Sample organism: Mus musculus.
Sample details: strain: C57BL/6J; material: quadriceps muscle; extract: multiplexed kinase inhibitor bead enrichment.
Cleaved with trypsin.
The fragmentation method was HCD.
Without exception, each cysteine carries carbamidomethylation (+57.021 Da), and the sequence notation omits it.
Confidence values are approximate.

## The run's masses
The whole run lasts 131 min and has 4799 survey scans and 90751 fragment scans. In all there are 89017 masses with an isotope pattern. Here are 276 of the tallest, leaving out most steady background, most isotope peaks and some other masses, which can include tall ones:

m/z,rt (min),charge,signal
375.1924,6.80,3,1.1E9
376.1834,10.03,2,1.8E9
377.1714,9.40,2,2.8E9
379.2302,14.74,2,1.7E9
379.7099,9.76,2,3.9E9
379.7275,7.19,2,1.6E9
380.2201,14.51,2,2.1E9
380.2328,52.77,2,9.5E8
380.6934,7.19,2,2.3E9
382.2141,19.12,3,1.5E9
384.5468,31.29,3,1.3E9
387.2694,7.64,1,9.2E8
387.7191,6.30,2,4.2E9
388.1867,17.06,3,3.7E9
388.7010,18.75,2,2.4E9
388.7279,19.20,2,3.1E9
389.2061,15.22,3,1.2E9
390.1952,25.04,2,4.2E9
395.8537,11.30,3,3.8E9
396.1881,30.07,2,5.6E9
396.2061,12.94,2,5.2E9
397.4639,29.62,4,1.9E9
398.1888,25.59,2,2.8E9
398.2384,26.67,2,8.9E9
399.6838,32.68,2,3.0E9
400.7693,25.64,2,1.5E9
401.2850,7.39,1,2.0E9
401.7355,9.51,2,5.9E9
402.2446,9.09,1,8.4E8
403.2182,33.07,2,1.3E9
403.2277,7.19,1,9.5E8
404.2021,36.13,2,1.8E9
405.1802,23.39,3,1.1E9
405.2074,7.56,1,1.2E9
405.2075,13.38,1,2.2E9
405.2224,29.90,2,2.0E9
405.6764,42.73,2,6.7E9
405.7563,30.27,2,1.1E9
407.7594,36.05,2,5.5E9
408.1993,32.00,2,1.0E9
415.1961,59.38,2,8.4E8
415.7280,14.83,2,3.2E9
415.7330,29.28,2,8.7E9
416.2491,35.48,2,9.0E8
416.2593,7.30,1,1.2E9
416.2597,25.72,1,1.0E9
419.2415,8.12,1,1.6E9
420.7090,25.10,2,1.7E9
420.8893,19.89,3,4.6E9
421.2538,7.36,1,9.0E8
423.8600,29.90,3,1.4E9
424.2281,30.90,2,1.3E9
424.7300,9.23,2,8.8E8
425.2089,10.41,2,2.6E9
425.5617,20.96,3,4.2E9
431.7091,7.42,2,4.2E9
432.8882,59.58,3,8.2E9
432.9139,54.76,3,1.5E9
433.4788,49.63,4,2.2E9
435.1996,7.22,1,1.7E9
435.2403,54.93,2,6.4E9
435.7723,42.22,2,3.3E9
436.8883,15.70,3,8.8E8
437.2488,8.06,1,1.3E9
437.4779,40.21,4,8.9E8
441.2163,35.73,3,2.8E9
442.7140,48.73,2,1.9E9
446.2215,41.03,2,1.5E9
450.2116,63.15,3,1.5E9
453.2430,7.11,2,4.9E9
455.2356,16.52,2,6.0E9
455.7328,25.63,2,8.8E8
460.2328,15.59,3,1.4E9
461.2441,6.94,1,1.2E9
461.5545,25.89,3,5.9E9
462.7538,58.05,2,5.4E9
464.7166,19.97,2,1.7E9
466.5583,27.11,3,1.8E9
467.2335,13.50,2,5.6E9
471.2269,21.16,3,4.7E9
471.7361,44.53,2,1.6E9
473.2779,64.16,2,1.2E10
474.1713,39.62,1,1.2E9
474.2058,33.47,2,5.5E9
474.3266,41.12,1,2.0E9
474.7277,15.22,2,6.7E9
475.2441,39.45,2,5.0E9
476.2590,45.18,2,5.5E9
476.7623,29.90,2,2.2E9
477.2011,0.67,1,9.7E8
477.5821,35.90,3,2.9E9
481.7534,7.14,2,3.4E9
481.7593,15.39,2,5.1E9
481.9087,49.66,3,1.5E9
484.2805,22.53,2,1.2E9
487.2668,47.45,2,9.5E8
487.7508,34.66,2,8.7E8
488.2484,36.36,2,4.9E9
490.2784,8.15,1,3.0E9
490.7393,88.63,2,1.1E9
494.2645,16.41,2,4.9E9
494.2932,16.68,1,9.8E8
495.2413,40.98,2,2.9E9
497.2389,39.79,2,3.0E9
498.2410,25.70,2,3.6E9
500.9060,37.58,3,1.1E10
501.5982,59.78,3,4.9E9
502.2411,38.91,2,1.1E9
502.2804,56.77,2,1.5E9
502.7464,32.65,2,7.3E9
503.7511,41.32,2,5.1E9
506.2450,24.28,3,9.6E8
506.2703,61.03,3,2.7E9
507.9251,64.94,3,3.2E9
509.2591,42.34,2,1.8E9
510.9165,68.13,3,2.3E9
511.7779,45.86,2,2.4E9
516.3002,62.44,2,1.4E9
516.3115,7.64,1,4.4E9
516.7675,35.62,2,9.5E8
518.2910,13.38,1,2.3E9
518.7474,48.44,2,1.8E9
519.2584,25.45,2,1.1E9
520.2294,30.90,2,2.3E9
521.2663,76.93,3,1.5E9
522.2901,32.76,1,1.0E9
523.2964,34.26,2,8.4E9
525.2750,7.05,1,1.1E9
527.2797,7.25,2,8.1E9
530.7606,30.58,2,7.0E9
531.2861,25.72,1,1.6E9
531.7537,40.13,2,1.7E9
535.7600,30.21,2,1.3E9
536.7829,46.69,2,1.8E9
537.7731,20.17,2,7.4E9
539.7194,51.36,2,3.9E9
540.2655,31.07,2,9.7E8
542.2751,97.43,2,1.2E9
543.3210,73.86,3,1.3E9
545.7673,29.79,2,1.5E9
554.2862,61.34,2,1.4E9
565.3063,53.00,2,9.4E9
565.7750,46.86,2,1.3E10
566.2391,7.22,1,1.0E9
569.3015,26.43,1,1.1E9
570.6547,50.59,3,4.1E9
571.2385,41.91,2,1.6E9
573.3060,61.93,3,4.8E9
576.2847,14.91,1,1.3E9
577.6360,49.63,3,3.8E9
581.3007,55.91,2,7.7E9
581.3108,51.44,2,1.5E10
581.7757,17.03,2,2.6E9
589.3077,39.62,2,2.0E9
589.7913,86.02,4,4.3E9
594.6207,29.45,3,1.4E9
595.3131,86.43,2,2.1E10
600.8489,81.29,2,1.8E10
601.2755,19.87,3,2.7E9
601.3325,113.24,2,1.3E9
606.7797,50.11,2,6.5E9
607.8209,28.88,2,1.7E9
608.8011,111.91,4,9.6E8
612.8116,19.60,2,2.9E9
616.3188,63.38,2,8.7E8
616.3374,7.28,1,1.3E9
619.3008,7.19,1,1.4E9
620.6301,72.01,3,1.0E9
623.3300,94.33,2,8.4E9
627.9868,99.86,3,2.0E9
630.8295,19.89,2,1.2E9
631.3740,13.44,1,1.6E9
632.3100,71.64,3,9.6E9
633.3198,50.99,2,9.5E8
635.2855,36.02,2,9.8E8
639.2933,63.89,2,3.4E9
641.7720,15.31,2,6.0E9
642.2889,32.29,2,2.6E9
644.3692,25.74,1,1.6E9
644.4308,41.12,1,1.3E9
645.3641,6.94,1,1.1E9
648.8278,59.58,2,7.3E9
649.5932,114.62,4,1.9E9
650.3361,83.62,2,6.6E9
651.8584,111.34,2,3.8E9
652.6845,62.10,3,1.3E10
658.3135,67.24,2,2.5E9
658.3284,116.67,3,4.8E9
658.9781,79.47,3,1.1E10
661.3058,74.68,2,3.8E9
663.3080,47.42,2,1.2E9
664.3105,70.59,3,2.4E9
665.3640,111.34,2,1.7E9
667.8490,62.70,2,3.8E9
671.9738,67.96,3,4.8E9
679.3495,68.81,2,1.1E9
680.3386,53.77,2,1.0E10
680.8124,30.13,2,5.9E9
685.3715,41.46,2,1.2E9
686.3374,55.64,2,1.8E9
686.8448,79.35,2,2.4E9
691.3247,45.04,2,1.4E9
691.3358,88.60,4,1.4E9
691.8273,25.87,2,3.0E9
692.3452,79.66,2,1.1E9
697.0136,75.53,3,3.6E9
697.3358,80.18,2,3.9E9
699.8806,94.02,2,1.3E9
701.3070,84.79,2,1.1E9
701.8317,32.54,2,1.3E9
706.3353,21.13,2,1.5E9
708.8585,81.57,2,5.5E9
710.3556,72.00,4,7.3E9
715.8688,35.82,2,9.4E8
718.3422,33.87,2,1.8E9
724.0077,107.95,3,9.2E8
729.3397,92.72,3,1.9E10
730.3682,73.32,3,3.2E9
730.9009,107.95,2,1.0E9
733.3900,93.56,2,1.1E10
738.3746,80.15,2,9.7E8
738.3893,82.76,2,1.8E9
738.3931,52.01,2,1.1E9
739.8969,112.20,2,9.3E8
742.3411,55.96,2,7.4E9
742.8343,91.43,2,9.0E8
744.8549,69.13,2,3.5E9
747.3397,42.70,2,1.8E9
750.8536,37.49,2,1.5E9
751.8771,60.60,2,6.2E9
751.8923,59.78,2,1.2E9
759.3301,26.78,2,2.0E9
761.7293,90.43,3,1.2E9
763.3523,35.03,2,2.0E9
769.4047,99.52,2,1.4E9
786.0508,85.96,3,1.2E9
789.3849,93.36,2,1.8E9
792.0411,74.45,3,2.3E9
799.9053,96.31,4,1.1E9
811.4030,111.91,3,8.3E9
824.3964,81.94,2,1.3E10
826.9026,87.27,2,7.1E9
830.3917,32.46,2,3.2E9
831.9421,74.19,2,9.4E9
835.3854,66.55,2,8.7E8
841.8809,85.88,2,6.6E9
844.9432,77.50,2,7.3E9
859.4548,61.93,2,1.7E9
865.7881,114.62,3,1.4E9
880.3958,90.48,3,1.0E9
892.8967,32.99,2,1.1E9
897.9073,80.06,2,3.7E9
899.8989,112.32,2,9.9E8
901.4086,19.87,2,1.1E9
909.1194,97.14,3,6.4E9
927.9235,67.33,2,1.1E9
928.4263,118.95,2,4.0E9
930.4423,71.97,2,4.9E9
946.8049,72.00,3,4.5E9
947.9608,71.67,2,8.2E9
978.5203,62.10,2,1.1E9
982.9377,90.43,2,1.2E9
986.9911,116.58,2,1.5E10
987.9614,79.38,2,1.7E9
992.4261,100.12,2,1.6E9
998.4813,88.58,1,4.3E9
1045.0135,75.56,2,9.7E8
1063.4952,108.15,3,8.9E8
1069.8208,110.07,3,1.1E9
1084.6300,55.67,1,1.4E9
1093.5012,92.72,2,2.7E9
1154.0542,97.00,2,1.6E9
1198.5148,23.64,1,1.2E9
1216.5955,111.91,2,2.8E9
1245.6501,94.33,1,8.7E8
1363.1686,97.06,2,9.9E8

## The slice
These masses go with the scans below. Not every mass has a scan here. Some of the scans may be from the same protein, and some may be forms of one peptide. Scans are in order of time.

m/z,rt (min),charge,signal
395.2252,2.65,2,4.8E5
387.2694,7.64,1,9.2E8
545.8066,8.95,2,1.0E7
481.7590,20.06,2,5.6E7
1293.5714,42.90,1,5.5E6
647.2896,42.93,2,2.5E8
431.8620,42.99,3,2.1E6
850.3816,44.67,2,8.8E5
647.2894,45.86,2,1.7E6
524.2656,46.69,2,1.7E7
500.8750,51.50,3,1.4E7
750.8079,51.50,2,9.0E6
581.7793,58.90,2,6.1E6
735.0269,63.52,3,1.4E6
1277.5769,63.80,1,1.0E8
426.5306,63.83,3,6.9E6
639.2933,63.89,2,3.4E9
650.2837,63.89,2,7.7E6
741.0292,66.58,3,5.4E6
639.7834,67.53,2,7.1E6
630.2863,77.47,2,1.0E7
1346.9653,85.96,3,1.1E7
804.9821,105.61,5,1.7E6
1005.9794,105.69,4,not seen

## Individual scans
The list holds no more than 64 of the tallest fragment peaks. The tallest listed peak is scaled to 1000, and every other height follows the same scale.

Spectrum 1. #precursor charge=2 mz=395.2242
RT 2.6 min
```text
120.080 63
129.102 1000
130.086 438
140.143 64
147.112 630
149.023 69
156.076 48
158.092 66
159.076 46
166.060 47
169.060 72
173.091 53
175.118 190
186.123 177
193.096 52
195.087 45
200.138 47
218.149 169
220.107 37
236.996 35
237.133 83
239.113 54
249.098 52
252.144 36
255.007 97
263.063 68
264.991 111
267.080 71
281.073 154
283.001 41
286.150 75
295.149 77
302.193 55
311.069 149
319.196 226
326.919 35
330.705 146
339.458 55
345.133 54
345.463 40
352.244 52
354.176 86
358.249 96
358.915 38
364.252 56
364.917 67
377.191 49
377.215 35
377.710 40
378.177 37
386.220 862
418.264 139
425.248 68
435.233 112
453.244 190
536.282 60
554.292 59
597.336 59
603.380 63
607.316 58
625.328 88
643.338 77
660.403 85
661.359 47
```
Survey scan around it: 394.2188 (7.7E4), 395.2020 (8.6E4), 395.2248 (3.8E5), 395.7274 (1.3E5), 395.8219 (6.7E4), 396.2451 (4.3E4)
Peak annotations: 129.102 y1-H2O, 130.086 y1-NH3, 147.112 y1, 159.076 a2, 169.060 b2-H2O, 173.091 internal TA, 186.123 internal GK, 200.138 y2-H2O, 218.149 y2, 302.193 y6(2+), 319.196 y3, 330.705 y7(2+), 354.176 b4-H2O, 386.220 parent-H2O(2+), 418.264 y4, 453.244 b5-H2O, 554.292 b6-H2O, 603.380 y6, 625.328 b7-H2O, 643.338 b7, 660.403 y7
Peptide: EGGKVTAK
Confidence in the match: highly likely
Protein: Myosin-4 (Myh4, Q5SX39) (or a close relative)

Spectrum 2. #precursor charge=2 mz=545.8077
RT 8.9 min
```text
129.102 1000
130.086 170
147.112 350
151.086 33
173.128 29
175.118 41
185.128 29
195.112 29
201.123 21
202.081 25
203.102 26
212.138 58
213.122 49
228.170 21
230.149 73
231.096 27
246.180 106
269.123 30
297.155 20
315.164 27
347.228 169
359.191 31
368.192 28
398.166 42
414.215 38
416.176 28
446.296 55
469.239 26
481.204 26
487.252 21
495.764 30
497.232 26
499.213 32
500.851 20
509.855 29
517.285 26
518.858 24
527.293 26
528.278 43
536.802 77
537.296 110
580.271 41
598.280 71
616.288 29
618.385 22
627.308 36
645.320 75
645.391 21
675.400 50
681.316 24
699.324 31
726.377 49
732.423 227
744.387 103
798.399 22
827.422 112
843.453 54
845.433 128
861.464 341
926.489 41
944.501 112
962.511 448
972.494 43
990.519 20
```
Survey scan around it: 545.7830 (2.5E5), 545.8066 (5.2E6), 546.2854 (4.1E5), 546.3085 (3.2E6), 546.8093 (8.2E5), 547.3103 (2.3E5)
Peak annotations: 129.102 y1-H2O, 130.086 y1-NH3, 147.112 y1, 173.128 internal TV-CO, 201.123 internal TV, 203.102 internal TE-CO, 212.138 b2-H2O, 213.122 b2-NH3, 228.170 y2-H2O, 230.149 b2, 231.096 internal TE, 246.180 y2, 347.228 y3, 359.191 b3, 414.215 b9-H2O(2+), 446.296 y4, 536.802 parent-H2O(2+), 537.296 parent-NH3(2+), 618.385 y6, 627.308 b7-H2O, 645.320 b7, 675.400 y7, 726.377 b8-H2O, 732.423 y8, 744.387 b8, 827.422 b9-H2O, 843.453 y9-H2O, 845.433 b9, 861.464 y9, 926.489 b10-H2O, 944.501 b10, 962.511 y10
Peptide: KTEGGATVTVK
Confidence in the match: almost certain
Protein: Myosin-4 (Myh4, Q5SX39)

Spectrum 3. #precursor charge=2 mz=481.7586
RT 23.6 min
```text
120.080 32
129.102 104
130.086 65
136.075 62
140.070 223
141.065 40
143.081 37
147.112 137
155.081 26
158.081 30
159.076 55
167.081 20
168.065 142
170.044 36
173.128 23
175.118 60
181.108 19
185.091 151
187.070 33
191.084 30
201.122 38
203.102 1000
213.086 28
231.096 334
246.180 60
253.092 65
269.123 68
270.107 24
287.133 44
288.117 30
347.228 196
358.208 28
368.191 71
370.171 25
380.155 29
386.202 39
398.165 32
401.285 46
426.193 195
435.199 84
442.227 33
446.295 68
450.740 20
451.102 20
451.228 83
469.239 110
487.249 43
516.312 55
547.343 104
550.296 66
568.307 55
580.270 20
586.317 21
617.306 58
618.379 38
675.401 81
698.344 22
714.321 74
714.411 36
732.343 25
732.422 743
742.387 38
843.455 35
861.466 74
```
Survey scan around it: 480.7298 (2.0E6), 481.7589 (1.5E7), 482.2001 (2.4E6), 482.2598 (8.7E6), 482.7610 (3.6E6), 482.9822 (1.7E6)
Compared with scan 2, the neutral mass is about 128.10 Da lighter. Recurring here: scan 2's y1, y2, y3, y4, y6, y7, y8 and y9. Shifted by that mass: scan 2's b3 to 231.096 (b2 here).
Peak annotations: 129.102 y1-H2O, 130.086 y1-NH3, 147.112 y1, 159.076 internal EG-CO, 173.128 internal TV-CO, 187.070 internal EG, 201.122 internal TV, 203.102 a2, 213.086 b2-H2O, 231.096 b2, 246.180 y2, 270.107 b3-H2O, 287.133 internal GGAT, 288.117 b3, 347.228 y3, 398.165 b5-H2O, 446.295 y4, 547.343 y5, 618.379 y6, 675.401 y7, 714.411 y8-H2O, 732.422 y8, 843.455 y9-H2O, 861.466 y9
Peptide: TEGGATVTVK
Confidence in the match: almost certain
Protein: Myosin-4 (Myh4, Q5SX39)

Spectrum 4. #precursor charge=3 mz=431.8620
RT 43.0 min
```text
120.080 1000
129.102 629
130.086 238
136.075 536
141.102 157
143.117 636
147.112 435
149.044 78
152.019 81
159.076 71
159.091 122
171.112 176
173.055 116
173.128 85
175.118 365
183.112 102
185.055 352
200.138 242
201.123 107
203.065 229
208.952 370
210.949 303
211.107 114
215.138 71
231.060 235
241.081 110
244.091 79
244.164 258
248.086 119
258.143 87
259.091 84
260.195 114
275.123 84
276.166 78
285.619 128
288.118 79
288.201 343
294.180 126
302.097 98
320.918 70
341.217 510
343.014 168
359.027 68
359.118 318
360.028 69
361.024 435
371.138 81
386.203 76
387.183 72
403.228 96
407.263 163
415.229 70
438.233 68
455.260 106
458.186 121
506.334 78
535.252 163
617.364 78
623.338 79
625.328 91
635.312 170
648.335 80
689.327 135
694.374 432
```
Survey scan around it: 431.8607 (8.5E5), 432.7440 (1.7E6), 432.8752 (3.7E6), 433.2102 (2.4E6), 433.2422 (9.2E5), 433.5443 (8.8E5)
Peak annotations: 120.080 F immonium, 129.102 y1-H2O, 130.086 y1-NH3, 147.112 y1, 171.112 y3(2+), 203.065 a2, 231.060 b2, 244.164 y2, 341.217 y3, 359.118 b3, 438.233 y4-NH3, 455.260 y4, 458.186 b4, 625.328 y6-CH4SO, 689.327 y6
Peptide: DDQVFSM(ox)NPPK
Confidence in the match: almost certain
Protein: Myosin-4 (Myh4, Q5SX39)

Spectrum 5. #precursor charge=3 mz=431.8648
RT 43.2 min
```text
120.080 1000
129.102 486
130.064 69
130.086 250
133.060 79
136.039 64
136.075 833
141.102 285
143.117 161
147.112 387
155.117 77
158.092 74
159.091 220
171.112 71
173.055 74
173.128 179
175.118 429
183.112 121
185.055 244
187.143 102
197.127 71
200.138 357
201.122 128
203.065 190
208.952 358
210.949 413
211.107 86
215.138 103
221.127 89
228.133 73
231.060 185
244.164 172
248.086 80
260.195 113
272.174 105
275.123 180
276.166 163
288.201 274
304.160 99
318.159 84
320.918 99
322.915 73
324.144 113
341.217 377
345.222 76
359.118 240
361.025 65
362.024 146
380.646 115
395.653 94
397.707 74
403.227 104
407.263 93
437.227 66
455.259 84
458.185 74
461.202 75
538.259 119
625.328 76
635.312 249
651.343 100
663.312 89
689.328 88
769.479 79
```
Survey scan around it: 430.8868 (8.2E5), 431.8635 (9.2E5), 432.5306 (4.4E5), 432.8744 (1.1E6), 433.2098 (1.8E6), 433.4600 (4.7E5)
Same precursor as scan 4 and at about the same time. Shared peaks include scan 4's b3, b4, y1, y2, y3, y3(2+), y4 and y6.
Peak annotations: 120.080 F immonium, 129.102 y1-H2O, 130.086 y1-NH3, 147.112 y1, 171.112 y3(2+), 203.065 a2, 228.133 y4(2+), 231.060 b2, 244.164 y2, 341.217 y3, 359.118 b3, 455.259 y4, 458.185 b4, 625.328 y6-CH4SO, 689.328 y6
Peptide: DDQVFSM(ox)NPPK
Confidence in the match: almost certain
Protein: Myosin-4 (Myh4, Q5SX39)

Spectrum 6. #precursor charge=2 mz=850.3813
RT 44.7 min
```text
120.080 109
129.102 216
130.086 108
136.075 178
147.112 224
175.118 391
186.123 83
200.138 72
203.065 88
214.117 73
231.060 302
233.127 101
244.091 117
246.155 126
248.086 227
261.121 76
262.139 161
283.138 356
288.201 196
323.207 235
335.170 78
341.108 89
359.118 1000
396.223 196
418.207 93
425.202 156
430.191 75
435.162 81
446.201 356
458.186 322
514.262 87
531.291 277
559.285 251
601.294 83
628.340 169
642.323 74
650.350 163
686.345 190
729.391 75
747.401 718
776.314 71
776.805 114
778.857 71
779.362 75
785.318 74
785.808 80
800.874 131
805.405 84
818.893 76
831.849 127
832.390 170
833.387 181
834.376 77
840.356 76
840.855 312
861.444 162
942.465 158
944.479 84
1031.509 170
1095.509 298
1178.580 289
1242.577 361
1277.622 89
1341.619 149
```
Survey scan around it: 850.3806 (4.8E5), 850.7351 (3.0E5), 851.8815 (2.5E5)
Relative to scan 5, the neutral mass is about 406.18 Da heavier. Recurring here: that scan's b2, b3, b4 and y1. Moved by the same mass: that scan's y2 to 650.350 (y5 here), y3 to 747.401 (y6 here), y4 to 861.444 (y7 here), y6 to 1095.509 (y9 here).
Peak annotations: 120.080 F immonium, 129.102 y1-H2O, 130.086 y1-NH3, 136.075 Y immonium, 147.112 y1, 203.065 a2, 231.060 b2, 262.139 y2, 323.207 internal PPK, 341.108 b3-H2O, 359.118 b3, 425.202 y3, 430.191 a4, 458.186 b4, 601.294 internal PPKYD, 650.350 y5, 729.391 y6-H2O, 747.401 y6, 861.444 y7, 944.479 y8-CH4SO, 1031.509 y9-CH4SO, 1095.509 y9, 1178.580 y10-CH4SO, 1242.577 y10
Peptide: DDQVFSM(ox)NPPKYDK
Confidence in the match: almost certain
Protein: Myosin-4 (Myh4, Q5SX39)

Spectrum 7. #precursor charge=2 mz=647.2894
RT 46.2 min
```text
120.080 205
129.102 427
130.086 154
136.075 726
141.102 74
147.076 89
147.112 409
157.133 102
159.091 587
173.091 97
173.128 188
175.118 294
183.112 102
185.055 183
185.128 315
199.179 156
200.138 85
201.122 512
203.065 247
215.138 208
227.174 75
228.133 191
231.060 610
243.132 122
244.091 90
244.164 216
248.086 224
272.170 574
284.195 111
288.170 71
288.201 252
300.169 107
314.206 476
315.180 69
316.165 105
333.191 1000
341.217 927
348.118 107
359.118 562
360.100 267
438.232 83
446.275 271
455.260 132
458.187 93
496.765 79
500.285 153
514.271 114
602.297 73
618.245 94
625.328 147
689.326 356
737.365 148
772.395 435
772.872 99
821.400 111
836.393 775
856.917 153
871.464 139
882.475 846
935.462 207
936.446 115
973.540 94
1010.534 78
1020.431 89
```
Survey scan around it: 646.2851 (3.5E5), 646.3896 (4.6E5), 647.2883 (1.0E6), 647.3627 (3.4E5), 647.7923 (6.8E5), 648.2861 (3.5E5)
Same neutral mass as scan 4, in a different charge state, but 3 min later. The peaks in common include that scan's b2, b3, b4, y1, y2, y3, y4 and y6.
Peak annotations: 120.080 F immonium, 129.102 y1-H2O, 130.086 y1-NH3, 147.112 y1, 203.065 a2, 231.060 b2, 244.164 y2, 341.217 y3, 359.118 b3, 438.232 y4-NH3, 455.260 y4, 458.187 b4, 602.297 y5, 625.328 y6-CH4SO, 689.326 y6, 772.395 y7-CH4SO, 836.393 y7, 871.464 y8-CH4SO, 935.462 y8
Peptide: DDQVFSM(ox)NPPK
Confidence in the match: almost certain
Protein: Myosin-4 (Myh4, Q5SX39)
Probably co-isolated: IAVQPGTLGPQGR, 2+, precursor 647.37. Ions: 175.118 y1, 185.128 b2, 284.195 b3, 514.271 y5, 882.475 y9, 1010.534 y10

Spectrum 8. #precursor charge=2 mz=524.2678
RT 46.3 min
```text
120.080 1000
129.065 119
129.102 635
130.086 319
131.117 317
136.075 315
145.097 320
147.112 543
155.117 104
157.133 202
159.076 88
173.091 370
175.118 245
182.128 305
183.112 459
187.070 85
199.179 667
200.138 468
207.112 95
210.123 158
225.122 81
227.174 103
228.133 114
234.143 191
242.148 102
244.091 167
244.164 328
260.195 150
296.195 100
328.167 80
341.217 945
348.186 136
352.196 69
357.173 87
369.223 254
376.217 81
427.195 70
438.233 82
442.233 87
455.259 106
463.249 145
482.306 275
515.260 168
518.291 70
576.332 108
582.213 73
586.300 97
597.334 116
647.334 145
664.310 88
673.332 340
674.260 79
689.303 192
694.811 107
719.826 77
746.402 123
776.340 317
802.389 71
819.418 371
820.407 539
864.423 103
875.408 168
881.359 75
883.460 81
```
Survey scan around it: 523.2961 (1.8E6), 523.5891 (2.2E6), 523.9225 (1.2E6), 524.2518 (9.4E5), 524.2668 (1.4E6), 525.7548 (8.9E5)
Relative to scan 4, the neutral mass is about 246.04 Da lighter. Recurring here: that scan's y1, y2, y3 and y4.
Peak annotations: 120.080 F immonium, 129.102 y1-H2O, 130.086 y1-NH3, 147.112 y1, 200.138 a2, 210.123 b2-H2O, 228.133 b2, 244.164 y2, 328.167 y6-H2O(2+), 341.217 y3, 438.233 y4-NH3, 455.259 y4, 515.260 parent-H2O(2+), 586.300 y5, 673.332 y6, 689.303 b6-H2O, 802.389 y7-H2O, 820.407 y7
Peptide: QVFSMNPPK
Confidence in the match: almost certain
Protein: Myosin-4 (Myh4, Q5SX39)

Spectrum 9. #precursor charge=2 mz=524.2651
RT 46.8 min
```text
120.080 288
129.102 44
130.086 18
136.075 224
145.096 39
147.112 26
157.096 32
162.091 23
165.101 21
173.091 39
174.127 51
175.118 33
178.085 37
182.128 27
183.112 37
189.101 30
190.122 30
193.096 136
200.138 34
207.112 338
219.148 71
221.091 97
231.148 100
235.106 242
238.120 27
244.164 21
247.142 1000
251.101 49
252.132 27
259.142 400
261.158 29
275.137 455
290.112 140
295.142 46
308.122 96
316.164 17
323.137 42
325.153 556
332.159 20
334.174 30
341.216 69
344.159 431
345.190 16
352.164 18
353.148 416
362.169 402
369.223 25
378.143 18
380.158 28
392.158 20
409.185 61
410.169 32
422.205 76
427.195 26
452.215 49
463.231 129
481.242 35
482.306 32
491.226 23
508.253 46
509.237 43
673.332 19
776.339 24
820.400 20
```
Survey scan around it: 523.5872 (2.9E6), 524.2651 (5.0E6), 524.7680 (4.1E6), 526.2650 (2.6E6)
Same precursor as scan 8 and at about the same time. Recurring here: scan 8's y1, y2, y3, y6 and y7.
Peak annotations: 120.080 F immonium, 129.102 y1-H2O, 130.086 y1-NH3, 147.112 y1, 200.138 a2, 244.164 y2, 341.216 y3, 673.332 y6, 820.400 y7
Peptide: QVFSMNPPK
Confidence in the match: about even
Protein: Myosin-4 (Myh4, Q5SX39), if the peptide is right

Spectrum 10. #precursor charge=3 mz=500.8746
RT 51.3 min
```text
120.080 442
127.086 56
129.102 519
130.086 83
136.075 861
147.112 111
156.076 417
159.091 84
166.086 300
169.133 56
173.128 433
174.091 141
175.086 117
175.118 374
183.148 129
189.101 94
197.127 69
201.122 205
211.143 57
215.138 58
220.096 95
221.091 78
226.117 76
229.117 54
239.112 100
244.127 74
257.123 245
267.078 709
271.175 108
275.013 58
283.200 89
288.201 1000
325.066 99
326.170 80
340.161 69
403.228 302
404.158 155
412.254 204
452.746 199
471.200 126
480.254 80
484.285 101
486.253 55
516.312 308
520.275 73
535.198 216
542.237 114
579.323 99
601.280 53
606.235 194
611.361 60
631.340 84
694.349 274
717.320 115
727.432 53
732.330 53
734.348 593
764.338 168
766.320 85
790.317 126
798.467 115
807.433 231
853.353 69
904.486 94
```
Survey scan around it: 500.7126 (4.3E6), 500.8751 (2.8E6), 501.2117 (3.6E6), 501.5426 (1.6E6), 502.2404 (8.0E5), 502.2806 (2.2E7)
Peak annotations: 136.075 Y immonium, 156.076 y1, 239.112 y2-H2O, 257.123 y2, 340.161 y3-CH4SO, 404.158 y3, 471.200 y4-CH4SO, 486.253 internal DKIE, 520.275 b4, 535.198 y4, 542.237 y5-CH4SO, 606.235 y5, 764.338 b6
Peptide: YDKIEDMAMM(ox)TH
Confidence in the match: highly likely
Protein: Myosin-4 (Myh4, Q5SX39) (or a close relative)

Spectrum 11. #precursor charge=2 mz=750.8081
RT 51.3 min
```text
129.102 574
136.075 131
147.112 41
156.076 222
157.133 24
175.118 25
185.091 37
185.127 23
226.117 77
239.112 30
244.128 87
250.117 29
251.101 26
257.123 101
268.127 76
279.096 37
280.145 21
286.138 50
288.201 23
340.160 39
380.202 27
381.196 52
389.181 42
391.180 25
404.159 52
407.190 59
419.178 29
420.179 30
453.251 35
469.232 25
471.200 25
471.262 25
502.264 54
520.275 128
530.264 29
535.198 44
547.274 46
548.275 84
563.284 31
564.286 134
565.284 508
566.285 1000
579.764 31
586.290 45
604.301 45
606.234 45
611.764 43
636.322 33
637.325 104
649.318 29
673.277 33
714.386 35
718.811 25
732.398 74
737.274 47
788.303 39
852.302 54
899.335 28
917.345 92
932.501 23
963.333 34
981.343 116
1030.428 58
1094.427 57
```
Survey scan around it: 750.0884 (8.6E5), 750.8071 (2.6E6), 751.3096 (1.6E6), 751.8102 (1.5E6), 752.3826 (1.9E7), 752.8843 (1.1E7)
The same neutral mass as scan 10, at another charge and at about the same time. The peaks in common include that scan's b4, y1, y2, y3, y4 and y5.
Peak annotations: 136.075 Y immonium, 156.076 y1, 239.112 y2-H2O, 251.101 a2, 257.123 y2, 279.096 b2, 340.160 y3-CH4SO, 389.181 b3-H2O, 404.159 y3, 407.190 b3, 471.200 y4-CH4SO, 502.264 b4-H2O, 520.275 b4, 535.198 y4, 579.764 y10-CH4SO(2+), 606.234 y5, 611.764 y10(2+), 649.318 b5, 673.277 b11(2+), 718.811 parent-CH4SO(2+), 737.274 y6, 788.303 y7-CH4SO, 852.302 y7, 917.345 y8-CH4SO, 963.333 y8-H2O, 981.343 y8, 1030.428 y9-CH4SO, 1094.427 y9
Peptide: YDKIEDMAMM(ox)TH
Confidence in the match: highly likely
Protein: Myosin-4 (Myh4, Q5SX39) (or a close relative)

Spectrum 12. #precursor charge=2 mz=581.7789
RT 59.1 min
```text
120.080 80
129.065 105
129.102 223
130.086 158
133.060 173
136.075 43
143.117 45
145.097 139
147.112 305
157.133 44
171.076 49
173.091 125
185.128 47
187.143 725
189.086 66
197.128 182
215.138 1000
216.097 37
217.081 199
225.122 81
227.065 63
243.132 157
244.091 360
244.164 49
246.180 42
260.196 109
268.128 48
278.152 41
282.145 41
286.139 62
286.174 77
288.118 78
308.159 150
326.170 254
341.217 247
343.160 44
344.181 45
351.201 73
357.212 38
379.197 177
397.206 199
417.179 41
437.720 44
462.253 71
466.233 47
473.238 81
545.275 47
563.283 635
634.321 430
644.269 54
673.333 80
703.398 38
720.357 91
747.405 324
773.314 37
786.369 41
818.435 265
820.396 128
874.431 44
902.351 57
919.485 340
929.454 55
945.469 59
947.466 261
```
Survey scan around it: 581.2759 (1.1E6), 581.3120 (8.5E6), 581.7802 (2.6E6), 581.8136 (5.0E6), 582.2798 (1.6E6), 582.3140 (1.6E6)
Compared with scan 8, the neutral mass is about 115.02 Da heavier. Recurring here: that scan's y1, y2, y3, y6 and y7. Moved by the same mass: that scan's b2 to 343.160 (b3 here).
Peak annotations: 120.080 F immonium, 129.102 y1-H2O, 130.086 y1-NH3, 147.112 y1, 216.097 a2, 227.065 b2-NH3, 244.091 b2, 244.164 y2, 341.217 y3, 343.160 b3, 673.333 y6, 820.396 y7
Peptide: DQVFSMNPPK
Confidence in the match: almost certain
Protein: Myosin-4 (Myh4, Q5SX39)

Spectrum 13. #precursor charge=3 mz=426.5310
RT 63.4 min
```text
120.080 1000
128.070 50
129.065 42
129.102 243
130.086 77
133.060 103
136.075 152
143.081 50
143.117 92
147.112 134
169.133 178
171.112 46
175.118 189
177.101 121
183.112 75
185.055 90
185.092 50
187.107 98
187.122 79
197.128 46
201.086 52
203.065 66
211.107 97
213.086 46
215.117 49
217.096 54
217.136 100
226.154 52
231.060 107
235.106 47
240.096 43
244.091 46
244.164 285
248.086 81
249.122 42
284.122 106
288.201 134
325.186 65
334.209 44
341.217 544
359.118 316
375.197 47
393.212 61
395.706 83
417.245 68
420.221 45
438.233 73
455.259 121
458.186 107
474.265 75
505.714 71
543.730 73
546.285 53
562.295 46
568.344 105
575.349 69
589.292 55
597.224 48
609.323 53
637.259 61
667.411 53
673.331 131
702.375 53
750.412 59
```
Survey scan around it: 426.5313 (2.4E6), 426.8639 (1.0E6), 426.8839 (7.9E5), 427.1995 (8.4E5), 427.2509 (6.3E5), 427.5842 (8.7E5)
Against scan 4, the neutral mass is about 15.99 Da lighter. The peaks in common include scan 4's b2, b3, b4, y1, y2, y3, y3(2+) and y4. Shifted by that mass: that scan's y6 to 673.331.
Peak annotations: 120.080 F immonium, 129.102 y1-H2O, 130.086 y1-NH3, 147.112 y1, 171.112 y3(2+), 203.065 a2, 217.096 internal FS-H2O, 226.154 y2-H2O, 231.060 b2, 235.106 internal FS, 244.091 internal DQ, 244.164 y2, 341.217 y3, 359.118 b3, 438.233 y4-NH3, 455.259 y4, 458.186 b4, 673.331 y6
Peptide: DDQVFSMNPPK
Confidence in the match: almost certain
Protein: Myosin-4 (Myh4, Q5SX39)

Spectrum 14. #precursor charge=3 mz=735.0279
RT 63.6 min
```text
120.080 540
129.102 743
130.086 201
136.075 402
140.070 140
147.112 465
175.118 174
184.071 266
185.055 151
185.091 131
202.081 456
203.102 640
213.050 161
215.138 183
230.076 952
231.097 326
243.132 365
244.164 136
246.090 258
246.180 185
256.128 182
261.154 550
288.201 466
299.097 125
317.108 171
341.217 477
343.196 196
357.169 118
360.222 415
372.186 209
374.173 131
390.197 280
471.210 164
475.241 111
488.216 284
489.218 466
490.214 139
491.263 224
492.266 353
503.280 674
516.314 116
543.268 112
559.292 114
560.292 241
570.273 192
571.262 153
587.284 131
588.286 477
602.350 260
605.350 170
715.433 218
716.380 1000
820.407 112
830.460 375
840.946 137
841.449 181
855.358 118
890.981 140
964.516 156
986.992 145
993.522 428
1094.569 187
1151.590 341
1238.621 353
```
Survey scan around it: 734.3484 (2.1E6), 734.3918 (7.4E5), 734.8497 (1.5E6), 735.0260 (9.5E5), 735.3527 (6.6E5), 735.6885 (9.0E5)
Peak annotations: 120.080 F immonium, 129.102 y1-H2O, 130.086 y1-NH3, 147.112 y1, 203.102 a2, 231.097 b2, 244.164 y2, 341.217 y3, 820.407 y7, 986.992 y19(2+)
Peptide: TEGGATVTVKD(-h2o)DQVFSMNPPK
Confidence in the match: less likely
Other possibilities: TEGGATVTVKDD(-h2o)QVFSMNPPK - less likely; TEGGAT(-h2o)VTVKDDQVFSMNPPK - less likely; TEGGATVT(-h2o)VKDDQVFSMNPPK - less likely
Protein: Myosin-4 (Myh4, Q5SX39), if the peptide is right

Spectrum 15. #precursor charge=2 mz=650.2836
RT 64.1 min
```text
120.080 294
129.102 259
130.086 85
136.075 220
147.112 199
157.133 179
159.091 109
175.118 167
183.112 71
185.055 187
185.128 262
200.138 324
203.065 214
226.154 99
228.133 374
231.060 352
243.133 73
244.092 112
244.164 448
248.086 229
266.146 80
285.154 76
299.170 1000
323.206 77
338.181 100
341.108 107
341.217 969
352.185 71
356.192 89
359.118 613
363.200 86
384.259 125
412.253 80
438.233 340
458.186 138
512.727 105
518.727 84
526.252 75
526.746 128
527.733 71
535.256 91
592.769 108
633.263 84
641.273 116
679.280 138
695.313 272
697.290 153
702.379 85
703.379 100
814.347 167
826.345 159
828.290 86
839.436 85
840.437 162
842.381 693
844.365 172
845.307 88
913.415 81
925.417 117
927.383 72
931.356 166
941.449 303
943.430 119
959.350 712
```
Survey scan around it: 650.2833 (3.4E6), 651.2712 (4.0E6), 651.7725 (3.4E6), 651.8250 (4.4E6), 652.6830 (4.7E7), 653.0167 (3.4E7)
Peak annotations: no ion series assigned
Peptide: unidentified

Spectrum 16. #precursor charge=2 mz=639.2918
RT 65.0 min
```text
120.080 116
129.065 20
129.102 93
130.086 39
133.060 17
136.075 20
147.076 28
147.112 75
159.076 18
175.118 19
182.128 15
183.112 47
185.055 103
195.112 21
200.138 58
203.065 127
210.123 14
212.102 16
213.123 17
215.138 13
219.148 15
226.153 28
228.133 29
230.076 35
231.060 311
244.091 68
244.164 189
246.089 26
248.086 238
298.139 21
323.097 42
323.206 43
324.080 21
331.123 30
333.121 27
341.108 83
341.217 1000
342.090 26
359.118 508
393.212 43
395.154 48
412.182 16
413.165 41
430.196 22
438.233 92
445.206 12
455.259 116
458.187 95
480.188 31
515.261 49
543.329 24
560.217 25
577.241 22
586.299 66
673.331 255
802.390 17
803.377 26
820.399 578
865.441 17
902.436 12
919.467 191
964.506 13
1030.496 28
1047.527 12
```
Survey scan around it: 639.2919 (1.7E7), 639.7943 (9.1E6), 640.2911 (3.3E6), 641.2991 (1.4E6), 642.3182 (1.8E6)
The same neutral mass as scan 13, at another charge, but 2 min later. Recurring here: scan 13's b2, b3, b4, y1, y2, y3, y4 and y6.
Peak annotations: 120.080 F immonium, 129.102 y1-H2O, 130.086 y1-NH3, 147.112 y1, 195.112 internal PP, 200.138 internal QV-CO, 203.065 a2, 212.102 internal NP, 226.153 y2-H2O, 228.133 internal QV, 231.060 b2, 244.091 internal DQ, 244.164 y2, 246.089 internal MN, 323.206 y3-H2O, 331.123 a3, 333.121 internal SMN, 341.108 b3-H2O, 341.217 y3, 342.090 b3-NH3, 359.118 b3, 438.233 y4-NH3, 455.259 y4, 458.187 b4, 480.188 internal FSMN, 515.261 y9-H2O(2+), 586.299 y5, 673.331 y6, 802.390 y7-H2O, 803.377 y7-NH3, 820.399 y7, 902.436 y8-NH3, 919.467 y8, 1030.496 y9-NH3, 1047.527 y9
Peptide: DDQVFSMNPPK
Confidence in the match: almost certain
Protein: Myosin-4 (Myh4, Q5SX39)

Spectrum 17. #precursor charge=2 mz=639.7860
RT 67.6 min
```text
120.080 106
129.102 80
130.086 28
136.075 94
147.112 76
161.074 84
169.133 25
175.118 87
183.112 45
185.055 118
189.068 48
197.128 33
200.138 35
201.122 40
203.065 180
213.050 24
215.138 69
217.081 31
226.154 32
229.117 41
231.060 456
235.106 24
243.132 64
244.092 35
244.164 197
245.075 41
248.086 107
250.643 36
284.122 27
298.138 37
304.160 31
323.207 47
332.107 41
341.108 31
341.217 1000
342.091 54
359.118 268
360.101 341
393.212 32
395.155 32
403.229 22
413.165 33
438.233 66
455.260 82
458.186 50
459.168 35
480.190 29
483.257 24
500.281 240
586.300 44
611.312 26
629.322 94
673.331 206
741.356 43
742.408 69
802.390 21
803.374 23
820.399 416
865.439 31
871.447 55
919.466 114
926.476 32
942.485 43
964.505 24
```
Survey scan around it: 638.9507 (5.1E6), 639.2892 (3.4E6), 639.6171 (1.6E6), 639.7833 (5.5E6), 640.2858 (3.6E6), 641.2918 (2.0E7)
Peak annotations: 120.080 F immonium, 129.102 y1-H2O, 130.086 y1-NH3, 147.112 y1, 203.065 a2, 213.050 b2-H2O, 226.154 y2-H2O, 231.060 b2, 235.106 internal FS, 244.092 internal DQ, 244.164 y2, 323.207 y3-H2O, 341.108 b3-H2O, 341.217 y3, 342.091 b3-NH3, 359.118 b3, 438.233 y4-NH3, 455.260 y4, 458.186 b4, 480.190 internal FSMN, 586.300 y5, 673.331 y6, 802.390 y7-H2O, 803.374 y7-NH3, 820.399 y7, 919.466 y8
Peptide: DDQVFSMNPPK as its M+1 isotope
Confidence in the match: about even
Other possibilities: DDQ(deam)VFSMNPPK - about even
Protein: Myosin-4 (Myh4, Q5SX39)

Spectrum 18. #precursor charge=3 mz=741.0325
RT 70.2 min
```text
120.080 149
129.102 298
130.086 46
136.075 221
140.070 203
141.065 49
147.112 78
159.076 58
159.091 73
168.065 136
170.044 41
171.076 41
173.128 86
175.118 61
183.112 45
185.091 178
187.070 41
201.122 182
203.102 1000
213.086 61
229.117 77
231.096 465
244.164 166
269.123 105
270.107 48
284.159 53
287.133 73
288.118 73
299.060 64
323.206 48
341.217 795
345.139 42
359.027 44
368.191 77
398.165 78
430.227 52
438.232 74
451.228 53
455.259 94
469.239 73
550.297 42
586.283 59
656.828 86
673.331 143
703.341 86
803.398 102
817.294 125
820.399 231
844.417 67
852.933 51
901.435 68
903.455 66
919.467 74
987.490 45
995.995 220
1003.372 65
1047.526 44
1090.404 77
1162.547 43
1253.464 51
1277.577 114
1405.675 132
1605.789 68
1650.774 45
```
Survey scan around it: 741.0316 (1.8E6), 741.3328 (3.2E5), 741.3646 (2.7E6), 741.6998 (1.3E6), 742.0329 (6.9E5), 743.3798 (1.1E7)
Relative to scan 13, this peptide measures about 943.50 Da heavier. Recurring here: that scan's y1, y2, y3, y4 and y6.
Peak annotations: 120.080 F immonium, 129.102 y1-H2O, 130.086 y1-NH3, 147.112 y1, 159.076 internal EG-CO, 173.128 internal TV-CO, 183.112 internal TV-H2O, 187.070 internal EG, 201.122 internal TV, 203.102 a2, 213.086 b2-H2O, 231.096 b2, 244.164 y2, 270.107 b3-H2O, 287.133 internal GGAT, 288.118 b3, 323.206 y3-H2O, 341.217 y3, 345.139 b4, 398.165 b5-H2O, 438.232 y4-NH3, 451.228 y8-H2O(2+), 455.259 y4, 673.331 y6, 703.341 y12(2+), 803.398 y14(2+), 820.399 y7, 844.417 y15-NH3(2+), 852.933 y15(2+), 903.455 y16(2+), 919.467 y8, 987.490 y19-NH3(2+), 995.995 y19(2+), 1047.526 y9, 1162.547 y10, 1277.577 y11, 1405.675 y12, 1605.789 y14
Peptide: TEGGATVTVKDDQVFSMNPPK
Confidence in the match: almost certain
Protein: Myosin-4 (Myh4, Q5SX39)

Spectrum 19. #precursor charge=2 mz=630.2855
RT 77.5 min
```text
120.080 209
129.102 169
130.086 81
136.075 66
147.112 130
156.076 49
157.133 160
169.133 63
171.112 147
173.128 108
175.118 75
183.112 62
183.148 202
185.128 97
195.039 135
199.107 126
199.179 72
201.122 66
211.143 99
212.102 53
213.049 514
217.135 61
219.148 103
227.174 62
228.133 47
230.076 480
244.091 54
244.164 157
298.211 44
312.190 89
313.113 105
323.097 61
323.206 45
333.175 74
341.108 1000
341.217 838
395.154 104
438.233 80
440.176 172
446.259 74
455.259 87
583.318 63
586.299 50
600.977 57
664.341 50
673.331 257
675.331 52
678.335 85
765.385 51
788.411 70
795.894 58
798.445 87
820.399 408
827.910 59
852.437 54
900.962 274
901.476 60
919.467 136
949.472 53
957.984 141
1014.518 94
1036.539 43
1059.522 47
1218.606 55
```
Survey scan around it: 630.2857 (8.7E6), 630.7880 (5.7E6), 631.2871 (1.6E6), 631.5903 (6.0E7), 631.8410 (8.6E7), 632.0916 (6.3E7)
Peak annotations: 120.080 F immonium, 129.102 y1-H2O, 130.086 y1-NH3, 147.112 y1, 195.039 b2-H2O, 212.102 internal NP, 213.049 b2, 228.133 internal QV, 244.091 internal DQ, 244.164 y2, 313.113 a3, 323.097 b3-H2O, 323.206 y3-H2O, 341.108 b3, 341.217 y3, 438.233 y4-NH3, 440.176 b4, 455.259 y4, 586.299 y5, 673.331 y6, 820.399 y7, 919.467 y8
Peptide: D(-h2o)DQVFSMNPPK
Confidence in the match: about even
Other possibilities: DD(-h2o)QVFSMNPPK - about even
Protein: Myosin-4 (Myh4, Q5SX39)

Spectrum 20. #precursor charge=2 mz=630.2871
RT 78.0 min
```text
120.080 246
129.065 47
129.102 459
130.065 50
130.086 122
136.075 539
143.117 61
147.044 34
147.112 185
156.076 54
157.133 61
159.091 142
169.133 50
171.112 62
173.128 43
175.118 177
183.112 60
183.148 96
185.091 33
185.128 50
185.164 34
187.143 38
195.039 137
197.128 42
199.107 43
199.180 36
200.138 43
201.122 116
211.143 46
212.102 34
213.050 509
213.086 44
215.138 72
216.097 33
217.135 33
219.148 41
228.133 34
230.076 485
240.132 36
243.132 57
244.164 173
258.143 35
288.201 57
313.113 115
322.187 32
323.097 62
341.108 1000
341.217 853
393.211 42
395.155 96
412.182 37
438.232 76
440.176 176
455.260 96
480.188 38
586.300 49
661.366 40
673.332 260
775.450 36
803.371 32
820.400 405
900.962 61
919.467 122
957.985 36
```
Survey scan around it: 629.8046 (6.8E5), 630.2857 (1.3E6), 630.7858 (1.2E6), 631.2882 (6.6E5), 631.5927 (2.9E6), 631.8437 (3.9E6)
Peak annotations: 120.080 F immonium, 129.102 y1-H2O, 130.086 y1-NH3, 147.112 y1, 195.039 b2-H2O, 200.138 internal QV-CO, 212.102 internal NP, 213.050 b2, 228.133 internal QV, 244.164 y2, 313.113 a3, 323.097 b3-H2O, 341.108 b3, 341.217 y3, 412.182 a4, 438.232 y4-NH3, 440.176 b4, 455.260 y4, 480.188 internal FSMN, 586.300 y5, 673.332 y6, 803.371 y7-NH3, 820.400 y7, 919.467 y8
Peptide: D(-h2o)DQVFSMNPPK
Confidence in the match: about even
Other possibilities: DD(-h2o)QVFSMNPPK - about even
Protein: Myosin-4 (Myh4, Q5SX39)

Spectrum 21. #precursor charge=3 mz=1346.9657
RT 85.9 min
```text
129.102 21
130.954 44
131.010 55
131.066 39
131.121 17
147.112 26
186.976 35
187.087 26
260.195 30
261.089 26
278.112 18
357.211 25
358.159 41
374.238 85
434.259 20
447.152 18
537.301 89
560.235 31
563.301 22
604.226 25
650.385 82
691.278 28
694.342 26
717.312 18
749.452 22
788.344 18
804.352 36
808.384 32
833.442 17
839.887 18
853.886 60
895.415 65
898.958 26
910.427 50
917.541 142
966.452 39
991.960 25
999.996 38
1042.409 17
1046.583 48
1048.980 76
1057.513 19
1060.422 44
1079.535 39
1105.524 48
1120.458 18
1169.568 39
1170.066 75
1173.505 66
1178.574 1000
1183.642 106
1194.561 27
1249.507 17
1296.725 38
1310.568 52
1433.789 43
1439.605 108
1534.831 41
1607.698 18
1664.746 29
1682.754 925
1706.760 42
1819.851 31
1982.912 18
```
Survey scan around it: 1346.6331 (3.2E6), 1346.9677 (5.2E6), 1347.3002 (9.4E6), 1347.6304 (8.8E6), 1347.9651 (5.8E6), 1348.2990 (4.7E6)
Peak annotations: 129.102 y1-H2O, 147.112 y1, 260.195 y2, 278.112 internal YN, 357.211 y3-NH3, 358.159 internal IED, 374.238 y3, 447.152 internal EDMA, 537.301 y4, 650.385 y5, 749.452 y6, 833.442 y14(2+), 898.958 y15(2+), 917.541 y8, 999.996 y17(2+), 1046.583 y9, 1057.513 y18(2+), 1169.568 y20-H2O(2+), 1170.066 y20-NH3(2+), 1178.574 y20(2+), 1183.642 y10, 1296.725 y11, 1433.789 y12, 1534.831 y13
Peptide: DDQVFSM(ox)NPPKYDKIEDMAMMTHLHEPAVLYNLK as its M+2 isotope
Confidence in the match: more likely than not
Other possibilities: DDQVFSMNP(ox)PKYDKIEDMAMMTHLHEPAVLYNLK as its M+2 isotope - less likely; DDQVFSMNPP(ox)KYDKIEDMAMMTHLHEPAVLYNLK as its M+2 isotope - less likely; DDQVFSM(ox)N(deam)PPKYDKIEDMAMMTHLHEPAVLYNLK as its M+1 isotope - less likely
Protein: Myosin-4 (Myh4, Q5SX39)

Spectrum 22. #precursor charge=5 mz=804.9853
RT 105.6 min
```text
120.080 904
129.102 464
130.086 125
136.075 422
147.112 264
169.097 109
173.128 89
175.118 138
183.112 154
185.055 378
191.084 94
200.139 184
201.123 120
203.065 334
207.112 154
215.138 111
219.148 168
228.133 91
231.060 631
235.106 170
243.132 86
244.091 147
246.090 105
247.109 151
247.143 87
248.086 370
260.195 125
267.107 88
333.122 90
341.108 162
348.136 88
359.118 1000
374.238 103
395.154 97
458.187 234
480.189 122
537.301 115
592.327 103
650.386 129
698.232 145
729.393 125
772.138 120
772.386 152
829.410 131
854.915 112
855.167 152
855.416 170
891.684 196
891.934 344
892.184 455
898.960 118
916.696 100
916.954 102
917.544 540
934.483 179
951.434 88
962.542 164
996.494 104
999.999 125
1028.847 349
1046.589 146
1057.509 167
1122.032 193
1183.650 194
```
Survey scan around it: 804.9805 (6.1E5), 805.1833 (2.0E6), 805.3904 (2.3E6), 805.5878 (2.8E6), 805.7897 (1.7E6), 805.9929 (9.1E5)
Relative to scan 13, the neutral mass is about 2743.32 Da heavier. Shared peaks include that scan's b2, b3, b4 and y1.
Peak annotations: 120.080 F immonium, 129.102 y1-H2O, 130.086 y1-NH3, 136.075 Y immonium, 147.112 y1, 169.097 internal PA, 200.139 internal QV-CO, 203.065 a2, 207.112 internal FS-CO, 215.138 internal IE-CO, 219.148 internal VF-CO, 228.133 internal QV, 231.060 b2, 235.106 internal FS, 243.132 internal IE, 244.091 internal DQ, 246.090 internal MN, 247.143 internal VF, 260.195 y2, 267.107 internal HE, 333.122 internal SMN, 341.108 b3-H2O, 359.118 b3, 374.238 y3, 458.187 b4, 480.189 internal FSMN, 537.301 y4, 592.327 y10(2+), 650.386 y5, 729.393 internal PPKYDK, 898.960 y15(2+), 917.544 y8, 934.483 y16(2+), 996.494 y25(3+), 999.999 y17(2+), 1028.847 y26(3+), 1046.589 y9, 1057.509 y18(2+), 1122.032 y19(2+), 1183.650 y10
Peptide: DDQVFSMNPPKYDKIEDMAMMTHLHEPAVLYNLK
Confidence in the match: almost certain
Protein: Myosin-4 (Myh4, Q5SX39)

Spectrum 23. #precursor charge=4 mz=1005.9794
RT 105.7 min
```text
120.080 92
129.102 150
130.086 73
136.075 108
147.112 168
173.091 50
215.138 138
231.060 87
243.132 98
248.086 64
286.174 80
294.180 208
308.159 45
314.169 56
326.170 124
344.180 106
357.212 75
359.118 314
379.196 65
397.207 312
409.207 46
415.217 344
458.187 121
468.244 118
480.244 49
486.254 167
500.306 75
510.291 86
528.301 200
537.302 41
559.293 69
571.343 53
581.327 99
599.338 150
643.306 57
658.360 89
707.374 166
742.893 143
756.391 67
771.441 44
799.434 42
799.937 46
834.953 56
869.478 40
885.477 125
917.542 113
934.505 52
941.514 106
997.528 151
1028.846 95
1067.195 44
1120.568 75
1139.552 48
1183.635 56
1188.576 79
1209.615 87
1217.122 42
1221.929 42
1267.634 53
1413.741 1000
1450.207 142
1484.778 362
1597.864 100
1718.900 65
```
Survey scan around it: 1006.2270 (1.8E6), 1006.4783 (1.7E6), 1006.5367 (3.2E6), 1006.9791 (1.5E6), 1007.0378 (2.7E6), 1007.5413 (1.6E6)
The same neutral mass as scan 22, at another charge and at about the same time. The peaks in common include that scan's b2, b3, b4, y1, y4, y8, y10 and y26(3+).
Peak annotations: 120.080 F immonium, 129.102 y1-H2O, 130.086 y1-NH3, 136.075 Y immonium, 147.112 y1, 231.060 b2, 357.212 y3-NH3, 359.118 b3, 458.187 b4, 537.302 y4, 917.542 y8, 1028.846 y26(3+), 1139.552 y29(3+), 1183.635 y10, 1188.576 y30(3+)
Peptide: DDQVFSMNPPKYDKIEDMAMMTHLHEPAVLYNLK
Confidence in the match: highly likely
Protein: Myosin-4 (Myh4, Q5SX39)

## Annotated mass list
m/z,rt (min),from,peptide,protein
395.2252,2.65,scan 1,EGGKVTAK,Myh4 (or a close relative)
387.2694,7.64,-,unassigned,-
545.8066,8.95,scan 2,KTEGGATVTVK,Myh4
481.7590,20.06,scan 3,TEGGATVTVK,Myh4
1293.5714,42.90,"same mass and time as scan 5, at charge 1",DDQVFSM(ox)NPPK,Myh4
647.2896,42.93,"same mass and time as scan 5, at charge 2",DDQVFSM(ox)NPPK,Myh4
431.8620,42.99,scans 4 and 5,DDQVFSM(ox)NPPK,Myh4
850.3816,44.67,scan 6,DDQVFSM(ox)NPPKYDK,Myh4
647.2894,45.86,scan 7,DDQVFSM(ox)NPPK,Myh4
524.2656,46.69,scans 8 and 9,QVFSMNPPK,Myh4
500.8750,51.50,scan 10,YDKIEDMAMM(ox)TH,Myh4 (or a close relative)
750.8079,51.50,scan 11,YDKIEDMAMM(ox)TH,Myh4 (or a close relative)
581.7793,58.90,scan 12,DQVFSMNPPK,Myh4
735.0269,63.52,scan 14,TEGGATVTVKD(-h2o)DQVFSMNPPK (only a guess),"Myh4, if the peptide is right"
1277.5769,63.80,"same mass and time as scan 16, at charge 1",DDQVFSMNPPK,Myh4
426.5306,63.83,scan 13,DDQVFSMNPPK,Myh4
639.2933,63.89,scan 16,DDQVFSMNPPK,Myh4
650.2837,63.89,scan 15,unassigned,-
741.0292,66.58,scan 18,TEGGATVTVKDDQVFSMNPPK,Myh4
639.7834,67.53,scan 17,DDQVFSMNPPK as its M+1 isotope (uncertain),Myh4
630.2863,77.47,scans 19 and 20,D(-h2o)DQVFSMNPPK (site uncertain),Myh4
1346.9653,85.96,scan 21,DDQVFSM(ox)NPPKYDKIEDMAMMTHLHEPAVLYNLK as its M+2 isotope (modification uncertain),Myh4
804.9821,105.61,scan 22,DDQVFSMNPPKYDKIEDMAMMTHLHEPAVLYNLK,Myh4
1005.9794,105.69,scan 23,DDQVFSMNPPKYDKIEDMAMMTHLHEPAVLYNLK,Myh4

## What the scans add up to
- Scans 1, 2, 3, 4, 5, 6, 7, 8, 10, 11, 12, 13, 16, 17, 18, 19, 20, 21, 22 and 23: 10 peptides of Myosin-4 (Myh4, Q5SX39). These scans cover residues 56-107 of its 1939 residues. 2 of the peptides could also come from a close relative. Scans 9 and 14 may belong here too.